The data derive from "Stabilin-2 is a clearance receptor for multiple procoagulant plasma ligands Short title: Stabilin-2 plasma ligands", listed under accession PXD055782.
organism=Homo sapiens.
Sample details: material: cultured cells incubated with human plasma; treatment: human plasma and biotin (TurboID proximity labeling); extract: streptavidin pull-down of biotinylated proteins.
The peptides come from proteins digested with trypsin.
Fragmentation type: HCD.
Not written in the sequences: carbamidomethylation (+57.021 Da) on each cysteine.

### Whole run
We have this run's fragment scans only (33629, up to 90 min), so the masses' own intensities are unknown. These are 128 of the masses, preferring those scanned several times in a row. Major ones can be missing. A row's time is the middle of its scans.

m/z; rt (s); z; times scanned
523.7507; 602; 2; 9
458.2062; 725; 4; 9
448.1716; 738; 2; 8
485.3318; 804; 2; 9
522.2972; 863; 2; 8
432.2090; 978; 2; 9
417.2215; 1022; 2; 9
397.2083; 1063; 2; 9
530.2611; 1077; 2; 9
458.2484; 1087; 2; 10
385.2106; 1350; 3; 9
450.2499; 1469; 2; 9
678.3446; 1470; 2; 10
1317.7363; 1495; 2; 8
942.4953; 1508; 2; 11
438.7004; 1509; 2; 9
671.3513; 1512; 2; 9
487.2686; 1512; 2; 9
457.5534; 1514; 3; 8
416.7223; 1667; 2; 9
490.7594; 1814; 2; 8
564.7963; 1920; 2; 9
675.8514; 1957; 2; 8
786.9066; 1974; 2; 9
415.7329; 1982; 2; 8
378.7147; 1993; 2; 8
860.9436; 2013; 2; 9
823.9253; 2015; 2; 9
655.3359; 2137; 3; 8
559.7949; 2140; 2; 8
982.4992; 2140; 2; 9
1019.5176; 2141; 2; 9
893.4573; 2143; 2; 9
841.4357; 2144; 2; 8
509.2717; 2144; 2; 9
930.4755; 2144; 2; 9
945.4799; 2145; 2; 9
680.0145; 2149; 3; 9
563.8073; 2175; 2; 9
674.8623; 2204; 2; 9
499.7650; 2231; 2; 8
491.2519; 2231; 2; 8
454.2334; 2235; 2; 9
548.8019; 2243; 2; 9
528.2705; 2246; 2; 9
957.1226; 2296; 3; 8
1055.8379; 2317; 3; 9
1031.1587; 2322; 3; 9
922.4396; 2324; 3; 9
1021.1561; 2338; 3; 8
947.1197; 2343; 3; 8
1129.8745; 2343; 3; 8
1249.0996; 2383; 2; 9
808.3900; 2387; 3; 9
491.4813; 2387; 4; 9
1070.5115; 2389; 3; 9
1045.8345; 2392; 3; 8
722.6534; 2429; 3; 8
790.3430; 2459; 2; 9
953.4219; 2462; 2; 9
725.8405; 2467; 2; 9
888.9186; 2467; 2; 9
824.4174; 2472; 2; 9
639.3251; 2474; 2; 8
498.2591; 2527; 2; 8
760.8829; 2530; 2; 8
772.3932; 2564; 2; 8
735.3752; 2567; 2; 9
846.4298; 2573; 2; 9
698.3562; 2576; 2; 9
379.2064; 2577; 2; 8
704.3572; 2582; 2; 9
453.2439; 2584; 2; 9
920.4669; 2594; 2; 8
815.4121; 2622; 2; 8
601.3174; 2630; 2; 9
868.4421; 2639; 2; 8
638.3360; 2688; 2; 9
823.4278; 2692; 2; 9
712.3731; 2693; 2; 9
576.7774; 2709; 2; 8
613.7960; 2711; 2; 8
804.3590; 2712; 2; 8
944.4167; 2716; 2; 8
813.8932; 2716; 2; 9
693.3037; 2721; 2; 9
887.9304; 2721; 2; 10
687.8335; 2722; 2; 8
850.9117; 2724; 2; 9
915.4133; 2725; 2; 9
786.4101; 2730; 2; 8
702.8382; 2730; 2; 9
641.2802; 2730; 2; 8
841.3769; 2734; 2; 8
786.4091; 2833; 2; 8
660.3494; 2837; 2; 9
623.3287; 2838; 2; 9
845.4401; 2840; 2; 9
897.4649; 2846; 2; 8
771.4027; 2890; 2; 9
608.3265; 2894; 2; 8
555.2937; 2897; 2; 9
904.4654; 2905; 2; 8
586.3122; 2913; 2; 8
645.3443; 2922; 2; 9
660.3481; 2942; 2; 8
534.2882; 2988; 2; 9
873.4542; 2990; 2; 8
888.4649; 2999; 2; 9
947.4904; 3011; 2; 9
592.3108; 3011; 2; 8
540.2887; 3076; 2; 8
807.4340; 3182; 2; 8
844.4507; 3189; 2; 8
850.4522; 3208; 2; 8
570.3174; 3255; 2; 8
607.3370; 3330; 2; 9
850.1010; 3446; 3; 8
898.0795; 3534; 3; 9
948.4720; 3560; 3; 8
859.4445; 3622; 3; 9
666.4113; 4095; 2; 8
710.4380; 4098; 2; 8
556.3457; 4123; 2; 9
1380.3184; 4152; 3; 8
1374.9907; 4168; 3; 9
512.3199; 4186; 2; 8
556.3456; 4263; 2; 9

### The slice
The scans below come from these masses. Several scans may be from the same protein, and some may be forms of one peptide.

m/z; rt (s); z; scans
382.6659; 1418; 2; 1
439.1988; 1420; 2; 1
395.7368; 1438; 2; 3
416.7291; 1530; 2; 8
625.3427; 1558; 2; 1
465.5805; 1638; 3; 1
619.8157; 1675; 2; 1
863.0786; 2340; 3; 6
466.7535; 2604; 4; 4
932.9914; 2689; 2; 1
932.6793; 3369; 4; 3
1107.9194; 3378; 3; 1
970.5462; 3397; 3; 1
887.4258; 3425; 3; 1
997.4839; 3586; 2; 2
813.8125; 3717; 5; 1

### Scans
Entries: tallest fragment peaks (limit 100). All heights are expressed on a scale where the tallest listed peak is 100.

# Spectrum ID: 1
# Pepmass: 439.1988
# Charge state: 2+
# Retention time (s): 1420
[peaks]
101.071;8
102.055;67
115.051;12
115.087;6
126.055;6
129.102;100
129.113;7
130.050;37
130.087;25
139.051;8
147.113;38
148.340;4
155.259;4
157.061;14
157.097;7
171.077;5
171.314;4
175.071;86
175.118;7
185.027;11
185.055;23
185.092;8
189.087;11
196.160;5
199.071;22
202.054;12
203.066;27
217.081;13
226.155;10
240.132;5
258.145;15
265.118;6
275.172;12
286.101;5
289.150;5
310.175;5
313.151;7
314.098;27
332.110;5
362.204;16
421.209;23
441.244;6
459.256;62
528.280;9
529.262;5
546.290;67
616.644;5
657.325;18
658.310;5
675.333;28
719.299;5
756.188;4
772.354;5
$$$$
Likeliest peptide: DSESPSQK
Assignment confidence: 99%
Alternatives: none
From: Treacle protein (TCOF1, Q13428)
Peak annotations:
ion	m/z
immonium Q	101.071
immonium E	102.055
y1-H2O	129.102
y1-NH3	130.087
y1	147.113
int SP-CO	157.097
a2	175.071
b2-H2O	185.055
int SP	185.092
int SE-CO	189.087
int SE-H2O	199.071
b2	203.066
int SE	217.081
y2-NH3	258.145
y2	275.172
int PSQ	313.151
b3-H2O	314.098
b3	332.110
y3	362.204
y4-H2O	441.244
y4	459.256
y5-H2O	528.280
y5-NH3	529.262
y5	546.290
y6-H2O	657.325
y6-NH3	658.310
y6	675.333

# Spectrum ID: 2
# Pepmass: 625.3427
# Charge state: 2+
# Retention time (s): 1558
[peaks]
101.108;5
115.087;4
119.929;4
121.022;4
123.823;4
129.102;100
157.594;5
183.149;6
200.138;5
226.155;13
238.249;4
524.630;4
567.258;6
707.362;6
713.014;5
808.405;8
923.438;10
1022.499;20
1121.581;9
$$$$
Likeliest peptide: KVVDTTKESSR
Assignment confidence: 99%
Alternatives: none
From: Treacle protein (TCOF1, Q13428)
Peak annotations:
ion	m/z
a1	101.108
y6	707.362
y7	808.405
y8	923.438
y9	1022.499
y10	1121.581

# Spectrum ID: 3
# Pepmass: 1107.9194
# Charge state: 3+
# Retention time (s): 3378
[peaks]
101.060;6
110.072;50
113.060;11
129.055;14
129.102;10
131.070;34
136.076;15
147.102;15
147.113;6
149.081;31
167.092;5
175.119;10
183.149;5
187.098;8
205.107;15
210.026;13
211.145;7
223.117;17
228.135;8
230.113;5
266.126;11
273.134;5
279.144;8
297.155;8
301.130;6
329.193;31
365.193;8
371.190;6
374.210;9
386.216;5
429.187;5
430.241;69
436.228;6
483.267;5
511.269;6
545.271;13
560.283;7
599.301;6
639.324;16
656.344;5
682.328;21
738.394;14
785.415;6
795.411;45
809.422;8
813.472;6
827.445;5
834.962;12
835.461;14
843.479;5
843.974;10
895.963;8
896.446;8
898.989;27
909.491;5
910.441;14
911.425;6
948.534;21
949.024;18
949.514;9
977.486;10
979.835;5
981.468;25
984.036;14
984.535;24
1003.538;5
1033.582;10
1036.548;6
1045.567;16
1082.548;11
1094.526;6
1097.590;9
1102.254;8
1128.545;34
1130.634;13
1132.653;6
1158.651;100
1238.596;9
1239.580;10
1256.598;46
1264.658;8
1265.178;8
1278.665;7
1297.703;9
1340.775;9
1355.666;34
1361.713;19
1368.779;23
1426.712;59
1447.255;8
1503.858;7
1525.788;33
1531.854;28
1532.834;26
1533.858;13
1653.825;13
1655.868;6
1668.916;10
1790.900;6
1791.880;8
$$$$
Likeliest peptide: LKEREEFLIPIYHQVAVQFADLHDTPGR
Assignment confidence: 99%
Alternatives: none
From: Acetyl-CoA carboxylase 1 (ACACA, Q13085)
Peak annotations:
ion	m/z
immonium H	110.072
immonium Y	136.076
y1	175.119
int IP-CO	183.149
int IP	211.145
int QV	228.135
int HQ	266.126
y5^2	273.134
int YH	301.130
y3	329.193
int HQV	365.193
int PIY	374.210
int YHQ	429.187
y4	430.241
int HQVA	436.228
int PIYH	511.269
y5	545.271
int PIYHQ	639.324
y6	682.328
int PIYHQV	738.394
b6	785.415
y7	795.411
b13^2	834.962
b13^2 13C	835.461
y16^2	895.963
b14^2	898.989
y8	910.441
b15^2	948.534
y17^2	977.486
y9	981.468
b16^2	984.036
b16^2 13C	984.535
b17^2	1033.582
b8	1045.567
y19^2	1082.548
b18^2	1097.590
parent-NH3^3	1102.254
y10	1128.545
b9	1158.651
y11-H2O	1238.596
y11-NH3	1239.580
y11	1256.598
y12	1355.666
b11	1368.779
y13	1426.712
a12	1503.858
y14	1525.788
b12	1531.854
y15	1653.825
b13	1668.916
y16	1790.900

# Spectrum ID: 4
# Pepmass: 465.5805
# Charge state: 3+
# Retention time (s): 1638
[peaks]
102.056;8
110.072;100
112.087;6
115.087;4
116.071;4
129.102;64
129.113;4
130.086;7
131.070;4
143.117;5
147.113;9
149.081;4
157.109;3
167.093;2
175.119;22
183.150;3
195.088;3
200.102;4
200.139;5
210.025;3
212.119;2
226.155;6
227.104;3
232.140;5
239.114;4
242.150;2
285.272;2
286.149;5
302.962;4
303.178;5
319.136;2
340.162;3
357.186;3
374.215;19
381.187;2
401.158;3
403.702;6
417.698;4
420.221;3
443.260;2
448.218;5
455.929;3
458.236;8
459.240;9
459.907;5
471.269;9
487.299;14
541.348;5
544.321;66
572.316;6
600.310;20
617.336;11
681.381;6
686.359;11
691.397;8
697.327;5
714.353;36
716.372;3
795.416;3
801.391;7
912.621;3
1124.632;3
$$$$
Likeliest peptide: RLSNENHGIAQR
Assignment confidence: 99%
Alternatives: none
From: Inter-alpha-trypsin inhibitor heavy chain H2 (ITIH2, P19823)
Peak annotations:
ion	m/z
immonium E	102.056
immonium H	110.072
immonium R-NH3	112.087
a1	129.113
y1-H2O	157.109
int HG-CO	167.093
y1	175.119
int HG	195.088
int AQ	200.102
int GIA	242.150
y2-NH3	286.149
y2	303.178
y3-NH3	357.186
y3	374.215
b7-NH3^2	417.698
parent-NH3^3	459.907
b4	471.269
y4	487.299
y5	544.321
a5	572.316
b5	600.310
y6	681.381
a6	686.359
b6-NH3	697.327
b6	714.353
y7	795.416

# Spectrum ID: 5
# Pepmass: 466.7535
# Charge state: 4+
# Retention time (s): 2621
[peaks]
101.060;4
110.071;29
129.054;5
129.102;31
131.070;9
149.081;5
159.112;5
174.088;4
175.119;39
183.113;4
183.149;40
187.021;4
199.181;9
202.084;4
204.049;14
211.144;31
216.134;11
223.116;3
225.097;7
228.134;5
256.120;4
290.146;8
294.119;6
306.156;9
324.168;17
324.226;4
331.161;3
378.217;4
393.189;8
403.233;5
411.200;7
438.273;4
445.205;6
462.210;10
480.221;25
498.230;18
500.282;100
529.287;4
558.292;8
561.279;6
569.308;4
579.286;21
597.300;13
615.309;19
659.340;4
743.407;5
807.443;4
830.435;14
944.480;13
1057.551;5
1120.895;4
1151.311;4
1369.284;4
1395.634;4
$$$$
Likeliest peptide: SVHSSVPLLNSKDPIDR
Assignment confidence: 99%
Alternatives: none
From: Acetyl-CoA carboxylase 1 (ACACA, Q13085)
Peak annotations:
ion	m/z
immonium H	110.071
a2	159.112
int NS-CO	174.088
y1	175.119
int PL-CO	183.149
int NS	202.084
int PL	211.144
int SK	216.134
int HS	225.097
int LN	228.134
y2	290.146
b3-H2O	306.156
b3	324.168
int PLL	324.226
int SKD	331.161
b4-H2O	393.189
y3	403.233
b4	411.200
int PLLN	438.273
int NSKD	445.205
b5-H2O	480.221
b5	498.230
y4	500.282
y9^2	529.287
a6	569.308
b6-H2O	579.286
b6	597.300
y5	615.309
y6	743.407
b8	807.443
y7	830.435
y8	944.480
y9	1057.551

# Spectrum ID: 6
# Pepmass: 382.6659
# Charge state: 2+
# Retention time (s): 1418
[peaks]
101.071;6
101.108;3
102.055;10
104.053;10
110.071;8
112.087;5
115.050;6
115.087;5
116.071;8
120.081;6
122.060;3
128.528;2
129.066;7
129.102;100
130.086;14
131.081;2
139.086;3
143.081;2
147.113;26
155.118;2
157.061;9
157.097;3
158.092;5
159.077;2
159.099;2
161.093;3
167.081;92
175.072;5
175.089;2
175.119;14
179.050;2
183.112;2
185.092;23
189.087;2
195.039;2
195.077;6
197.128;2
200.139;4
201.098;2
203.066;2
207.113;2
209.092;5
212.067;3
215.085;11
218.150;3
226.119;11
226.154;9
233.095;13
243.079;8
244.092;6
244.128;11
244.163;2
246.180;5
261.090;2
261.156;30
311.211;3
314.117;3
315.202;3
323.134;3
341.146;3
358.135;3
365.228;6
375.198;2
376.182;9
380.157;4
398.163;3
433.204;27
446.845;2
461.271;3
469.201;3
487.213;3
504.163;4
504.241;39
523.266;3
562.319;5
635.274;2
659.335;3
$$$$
Likeliest peptide: EMAGDNK
Assignment confidence: 99%
Alternatives: none
From: Stress-70 protein, mitochondrial (HSPA9, P38646)
Peak annotations:
ion	m/z
immonium K	101.108
a1	102.055
immonium M	104.053
y1-H2O	129.102
y1-NH3	130.086
y1	147.113
a2	233.095
b2-H2O	243.079
int AGD	244.092
y2-NH3	244.128
b2	261.090
y2	261.156
b3-H2O	314.117
int AGDN	358.135
y3	376.182
y4	433.204
y5-NH3	487.213
y5	504.241

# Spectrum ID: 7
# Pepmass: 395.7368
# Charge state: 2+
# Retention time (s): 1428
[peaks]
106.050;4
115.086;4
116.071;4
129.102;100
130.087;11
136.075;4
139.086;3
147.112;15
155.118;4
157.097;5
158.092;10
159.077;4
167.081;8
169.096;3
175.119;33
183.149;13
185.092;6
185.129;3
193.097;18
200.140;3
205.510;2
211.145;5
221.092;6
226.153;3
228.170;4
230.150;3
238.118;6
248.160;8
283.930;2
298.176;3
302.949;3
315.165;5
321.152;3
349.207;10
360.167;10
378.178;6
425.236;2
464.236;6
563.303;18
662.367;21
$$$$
Likeliest peptide: KVVDTTK
Assignment confidence: 99%
Alternatives: none
From: Treacle protein (TCOF1, Q13428)
Peak annotations:
ion	m/z
y1-H2O	129.102
y1-NH3	130.087
y1	147.112
b2-NH3	211.145
b2	228.170
y2-H2O	230.150
y2	248.160
y3	349.207
b4-NH3	425.236
y4	464.236
y5	563.303
y6	662.367

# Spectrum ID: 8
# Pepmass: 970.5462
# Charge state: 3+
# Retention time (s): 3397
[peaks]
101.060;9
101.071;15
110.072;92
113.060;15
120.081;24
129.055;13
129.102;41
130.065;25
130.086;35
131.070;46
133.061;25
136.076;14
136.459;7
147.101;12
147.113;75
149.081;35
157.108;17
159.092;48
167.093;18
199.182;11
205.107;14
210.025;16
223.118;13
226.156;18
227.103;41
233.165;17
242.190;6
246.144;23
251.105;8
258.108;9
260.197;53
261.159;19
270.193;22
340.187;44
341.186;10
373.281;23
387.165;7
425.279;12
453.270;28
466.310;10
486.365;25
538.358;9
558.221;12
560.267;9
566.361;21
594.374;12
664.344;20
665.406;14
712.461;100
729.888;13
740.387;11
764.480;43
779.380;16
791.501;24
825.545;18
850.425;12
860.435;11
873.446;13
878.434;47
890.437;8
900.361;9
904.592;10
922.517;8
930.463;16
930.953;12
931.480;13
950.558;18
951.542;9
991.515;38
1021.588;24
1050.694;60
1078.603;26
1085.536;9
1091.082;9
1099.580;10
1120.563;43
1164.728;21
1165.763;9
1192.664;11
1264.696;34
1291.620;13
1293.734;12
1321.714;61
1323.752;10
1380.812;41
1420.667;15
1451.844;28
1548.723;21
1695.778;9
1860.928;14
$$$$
Likeliest peptide: RIPVQAVWAGWGHASENPKLPELLLK
Assignment confidence: 99%
Alternatives: none
From: Acetyl-CoA carboxylase 1 (ACACA, Q13085)
Peak annotations:
ion	m/z
immonium Q	101.071
immonium H	110.072
y1-H2O	129.102
y1-NH3	130.086
y1	147.113
immonium W	159.092
int PK	226.156
int PE	227.103
y2	260.197
b2	270.193
int LPE	340.187
y3	373.281
int LPEL	453.270
b4	466.310
y4	486.365
b5	594.374
b6	665.406
y6	712.461
b13^2	729.888
b7	764.480
y7	825.545
b16^2	873.446
b17^2	930.463
b8	950.558
b9	1021.588
y9	1050.694
b10	1078.603
b20-NH3^2	1091.082
b20^2	1099.580
y10	1164.728
b11	1264.696
b12	1321.714
y12	1380.812
y13	1451.844

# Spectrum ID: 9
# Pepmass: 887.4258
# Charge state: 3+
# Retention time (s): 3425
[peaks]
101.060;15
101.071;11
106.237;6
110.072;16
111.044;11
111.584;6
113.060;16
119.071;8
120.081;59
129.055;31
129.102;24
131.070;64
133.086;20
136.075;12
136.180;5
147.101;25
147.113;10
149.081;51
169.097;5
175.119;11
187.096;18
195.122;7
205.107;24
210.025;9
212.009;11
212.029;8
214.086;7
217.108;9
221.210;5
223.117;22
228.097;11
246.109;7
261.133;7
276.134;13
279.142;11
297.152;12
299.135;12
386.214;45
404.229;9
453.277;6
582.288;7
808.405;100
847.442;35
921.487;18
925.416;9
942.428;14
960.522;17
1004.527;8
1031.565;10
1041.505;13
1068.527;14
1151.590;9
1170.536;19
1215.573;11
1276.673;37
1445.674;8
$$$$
Likeliest peptide: [-17.0265]-QLKDNTCVVEFQFM[+15.9949]LPTSHPNR
Assignment confidence: 90%
Alternatives: none
From: Acetyl-CoA carboxylase 1 (ACACA, Q13085)
Peak annotations:
ion	m/z
immonium Q	101.071
immonium H	110.072
immonium F	120.081
y1	175.119
y3	386.214
b5	582.288
y7	808.405
y8	921.487
b8-NH3	925.416
b8	942.428
y9-CH4SO	1004.527
b9	1041.505
y9	1068.527
y10-CH4SO	1151.590
b10	1170.536
b12	1445.674

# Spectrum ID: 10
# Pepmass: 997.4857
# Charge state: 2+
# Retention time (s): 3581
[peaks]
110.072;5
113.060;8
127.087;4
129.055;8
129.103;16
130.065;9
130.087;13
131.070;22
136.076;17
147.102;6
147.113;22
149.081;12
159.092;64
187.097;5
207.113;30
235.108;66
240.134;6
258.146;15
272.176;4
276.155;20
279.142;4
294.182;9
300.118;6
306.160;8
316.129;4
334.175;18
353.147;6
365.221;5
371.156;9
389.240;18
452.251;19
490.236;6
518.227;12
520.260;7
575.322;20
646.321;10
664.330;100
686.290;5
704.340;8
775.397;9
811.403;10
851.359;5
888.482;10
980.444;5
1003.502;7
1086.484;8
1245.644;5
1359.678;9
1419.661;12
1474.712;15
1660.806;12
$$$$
Likeliest peptide: AYVWDNNKDLAEWLEK
Assignment confidence: 99%
Alternatives: none
From: Acetyl-CoA carboxylase 1 (ACACA, Q13085)
Peak annotations:
ion	m/z
y1-H2O	129.103
y1-NH3	130.087
immonium Y	136.076
y1	147.113
immonium W	159.092
a2	207.113
b2	235.108
y2-H2O	258.146
y2	276.155
int EW	316.129
b3	334.175
y3	389.240
b4	520.260
y4	575.322
y6	775.397
y7	888.482
y8	1003.502
y10	1245.644
y11	1359.678
b12	1419.661
y12	1474.712
y13	1660.806

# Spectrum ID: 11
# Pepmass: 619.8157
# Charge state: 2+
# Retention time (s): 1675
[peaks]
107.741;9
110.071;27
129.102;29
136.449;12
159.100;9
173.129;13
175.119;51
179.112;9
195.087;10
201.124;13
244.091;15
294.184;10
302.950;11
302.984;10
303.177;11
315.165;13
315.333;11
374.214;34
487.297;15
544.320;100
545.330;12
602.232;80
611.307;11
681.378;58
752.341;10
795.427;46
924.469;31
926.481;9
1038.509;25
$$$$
Compared with scan 4, the neutral mass is about 156.10 Da lighter. Shared peaks include that scan's y1, y2, y3, y4, y5, y6 and y7. Shifted by that mass: scan 4's b4 to 315.165 (b3 here).
Likeliest peptide: LSNENHGIAQR
Assignment confidence: 99%
Alternatives: none
From: Inter-alpha-trypsin inhibitor heavy chain H2 (ITIH2, P19823)
Peak annotations:
ion	m/z
immonium H	110.071
a2	173.129
y1	175.119
int HG	195.087
b2	201.124
int NE	244.091
y2	303.177
b3	315.165
y3	374.214
y4	487.297
y5	544.320
parent-NH3^2	611.307
y6	681.378
b7	752.341
y7	795.427
y8	924.469
y9	1038.509

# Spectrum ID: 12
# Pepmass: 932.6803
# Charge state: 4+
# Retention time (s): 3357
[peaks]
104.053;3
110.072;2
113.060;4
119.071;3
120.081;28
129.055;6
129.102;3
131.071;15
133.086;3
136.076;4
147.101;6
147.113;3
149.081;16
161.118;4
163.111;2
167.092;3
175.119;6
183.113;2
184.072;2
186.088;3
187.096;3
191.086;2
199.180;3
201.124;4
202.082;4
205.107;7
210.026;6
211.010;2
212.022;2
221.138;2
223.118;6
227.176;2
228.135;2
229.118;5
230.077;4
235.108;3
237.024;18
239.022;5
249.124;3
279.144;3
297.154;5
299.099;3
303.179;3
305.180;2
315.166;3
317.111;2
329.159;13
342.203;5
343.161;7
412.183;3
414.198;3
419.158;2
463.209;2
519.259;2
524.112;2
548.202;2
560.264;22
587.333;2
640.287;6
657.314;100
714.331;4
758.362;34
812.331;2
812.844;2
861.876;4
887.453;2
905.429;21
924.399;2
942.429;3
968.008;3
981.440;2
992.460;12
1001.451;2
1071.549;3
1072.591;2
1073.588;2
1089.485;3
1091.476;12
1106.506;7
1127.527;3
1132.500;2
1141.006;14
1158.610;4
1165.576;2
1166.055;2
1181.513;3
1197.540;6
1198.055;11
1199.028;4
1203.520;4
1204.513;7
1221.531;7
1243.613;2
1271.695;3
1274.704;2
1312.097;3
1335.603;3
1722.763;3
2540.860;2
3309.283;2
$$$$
Likeliest peptide: MSFSSNLNHYGM[+15.9949]THVASVSDVLLDNSFTPPCQR
Assignment confidence: 90%
Alternatives: M[+15.9949]SFSSNLNHYGMTHVASVSDVLLDNSFTPPCQR - 5%
From: Acetyl-CoA carboxylase 1 (ACACA, Q13085)
Peak annotations for the first candidate:
ion	m/z
immonium M	104.053
immonium H	110.072
immonium F	120.081
immonium Y	136.076
y1	175.119
int SN-H2O	184.072
a2	191.086
int LL-CO	199.180
int LD-CO	201.124
int SN	202.082
int LL	227.176
int NL	228.135
int LD	229.118
int DN	230.077
int SF	235.108
int FT	249.124
int SNL-H2O	297.154
int DNS-H2O	299.099
y2	303.179
int SNL	315.166
int DNS	317.111
y5^2	329.159
int LLD	342.203
int LDN	343.161
y3	463.209
y4	560.264
y5-NH3	640.287
y5	657.314
y6	758.362
b14^2	812.331
b15^2	861.876
y7	905.429
b18-H2O^2	981.440
y8	992.460
y9-NH3	1089.485
b20^2	1091.476
y9	1106.506
b21-NH3^2	1132.500
b21^2	1141.006
b10	1181.513
b22^2	1197.540
y10-H2O	1203.520
y10-NH3	1204.513
y10	1221.531
b15	1722.763

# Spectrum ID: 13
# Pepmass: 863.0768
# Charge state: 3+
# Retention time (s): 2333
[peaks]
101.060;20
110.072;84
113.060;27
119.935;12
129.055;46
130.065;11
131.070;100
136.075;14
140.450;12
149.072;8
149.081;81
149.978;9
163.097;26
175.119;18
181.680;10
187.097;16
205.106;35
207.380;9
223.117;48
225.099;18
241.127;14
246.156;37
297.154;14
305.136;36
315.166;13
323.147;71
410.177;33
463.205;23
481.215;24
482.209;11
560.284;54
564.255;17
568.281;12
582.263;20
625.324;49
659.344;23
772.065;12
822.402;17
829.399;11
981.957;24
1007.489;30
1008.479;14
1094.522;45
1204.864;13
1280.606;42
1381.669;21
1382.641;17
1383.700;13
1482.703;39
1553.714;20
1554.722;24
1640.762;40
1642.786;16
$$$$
Likeliest peptide: unknown

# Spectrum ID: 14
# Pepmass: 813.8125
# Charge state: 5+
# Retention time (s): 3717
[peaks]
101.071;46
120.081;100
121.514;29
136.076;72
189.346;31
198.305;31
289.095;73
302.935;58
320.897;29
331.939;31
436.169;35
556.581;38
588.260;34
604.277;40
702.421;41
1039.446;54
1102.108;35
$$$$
Likeliest peptide: KEM[+15.9949]AQYASNITSVLCQFPSQQIANILDSHAATLNRK at M+1
Assignment confidence: 55%
Alternatives: something else - 45%
From: Acetyl-CoA carboxylase 1 (ACACA, Q13085), if the peptide is right
Peak annotations:
ion	m/z
immonium Q	101.071
immonium F	120.081
immonium Y	136.076
b5	604.277
y6	702.421
b9	1039.446

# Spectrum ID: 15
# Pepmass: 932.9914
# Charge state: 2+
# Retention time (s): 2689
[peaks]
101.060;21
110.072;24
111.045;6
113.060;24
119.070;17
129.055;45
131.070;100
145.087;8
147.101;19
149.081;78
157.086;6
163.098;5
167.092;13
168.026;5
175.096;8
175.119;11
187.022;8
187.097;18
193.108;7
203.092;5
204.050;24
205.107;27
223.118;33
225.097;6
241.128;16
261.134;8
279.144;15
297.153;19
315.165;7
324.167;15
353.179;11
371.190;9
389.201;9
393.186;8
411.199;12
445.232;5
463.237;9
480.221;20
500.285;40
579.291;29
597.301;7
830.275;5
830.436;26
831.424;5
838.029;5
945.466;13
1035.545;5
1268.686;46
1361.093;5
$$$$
Compared with scan 5, the neutral mass is about 0.98 Da heavier. Recurring here: that scan's b3, b4, b6, y1, y4 and y7. Moved by the same mass: scan 5's y8 to 945.466.
Likeliest peptide: SVHSSVPLLN[+0.9840]SKDPIDR
Assignment confidence: 90%
Alternatives: none
From: Acetyl-CoA carboxylase 1 (ACACA, Q13085)
Peak annotations:
ion	m/z
immonium H	110.072
y1	175.119
b3	324.167
int SSVP	371.190
b4-H2O	393.186
b4	411.199
b5-H2O	480.221
y4	500.285
b6-H2O	579.291
b6	597.301
y7	830.436
y15-NH3^2	831.424
y8	945.466
b10	1035.545
y11	1268.686

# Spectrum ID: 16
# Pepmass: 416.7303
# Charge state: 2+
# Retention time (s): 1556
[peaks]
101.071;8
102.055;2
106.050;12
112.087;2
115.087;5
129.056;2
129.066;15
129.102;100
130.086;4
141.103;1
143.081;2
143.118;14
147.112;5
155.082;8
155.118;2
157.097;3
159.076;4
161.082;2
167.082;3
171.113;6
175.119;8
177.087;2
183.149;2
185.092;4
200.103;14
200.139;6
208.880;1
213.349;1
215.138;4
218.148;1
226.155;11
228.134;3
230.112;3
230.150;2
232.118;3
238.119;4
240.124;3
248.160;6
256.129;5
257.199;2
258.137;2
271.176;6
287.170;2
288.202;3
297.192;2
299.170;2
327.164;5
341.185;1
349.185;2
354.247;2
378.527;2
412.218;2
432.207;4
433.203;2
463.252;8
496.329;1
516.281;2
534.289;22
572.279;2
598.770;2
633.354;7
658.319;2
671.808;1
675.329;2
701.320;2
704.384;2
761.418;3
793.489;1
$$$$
Likeliest peptide: AGAVASQTK
Assignment confidence: 99%
Alternatives: none
From: Treacle protein (TCOF1, Q13428)
Peak annotations:
ion	m/z
a2	101.071
b2	129.066
y1-H2O	129.102
y1-NH3	130.086
y1	147.112
b3	200.103
int GAV	228.134
y2-H2O	230.150
y2	248.160
a4	271.176
b4	299.170
y4	463.252
y5-H2O	516.281
y5	534.289
y6	633.354
y7	704.384
y8	761.418

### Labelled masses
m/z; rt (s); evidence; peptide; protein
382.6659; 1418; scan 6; EMAGDNK; HSPA9
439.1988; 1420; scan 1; DSESPSQK; TCOF1
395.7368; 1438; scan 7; KVVDTTK; TCOF1
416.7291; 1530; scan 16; AGAVASQTK; TCOF1
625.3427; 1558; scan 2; KVVDTTKESSR; TCOF1
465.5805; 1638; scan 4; RLSNENHGIAQR; ITIH2
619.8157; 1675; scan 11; LSNENHGIAQR; ITIH2
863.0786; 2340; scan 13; unassigned; -
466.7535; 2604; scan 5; SVHSSVPLLNSKDPIDR; ACACA
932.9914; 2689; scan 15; SVHSSVPLLN[+0.9840]SKDPIDR; ACACA
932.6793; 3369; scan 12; MSFSSNLNHYGM[+15.9949]THVASVSDVLLDNSFTPPCQR (site uncertain); ACACA
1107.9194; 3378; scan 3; LKEREEFLIPIYHQVAVQFADLHDTPGR; ACACA
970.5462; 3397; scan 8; RIPVQAVWAGWGHASENPKLPELLLK; ACACA
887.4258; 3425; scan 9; [-17.0265]-QLKDNTCVVEFQFM[+15.9949]LPTSHPNR; ACACA
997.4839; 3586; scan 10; AYVWDNNKDLAEWLEK; ACACA
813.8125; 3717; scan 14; KEM[+15.9949]AQYASNITSVLCQFPSQQIANILDSHAATLNRK at M+1 (uncertain); ACACA, if the peptide is right

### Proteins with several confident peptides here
- Scans 1, 2, 7 and 16: 4 peptides of Treacle protein (TCOF1, Q13428). These scans cover residues 323-331, 1329-1339 and 1468-1475 of its 1488 residues.
- Scans 3, 5, 8, 9, 10, 12 and 15: 6 peptides of Acetyl-CoA carboxylase 1 (ACACA, Q13085). These scans cover residues 199-224, 1170-1191, 1200-1232, 1905-1921, 2168-2195 and 2261-2276 of its 2346 residues. Scan 14 may belong here too.
- Scans 4 and 11: 2 peptides of Inter-alpha-trypsin inhibitor heavy chain H2 (ITIH2, P19823). These scans cover residues 464-475 of its 946 residues.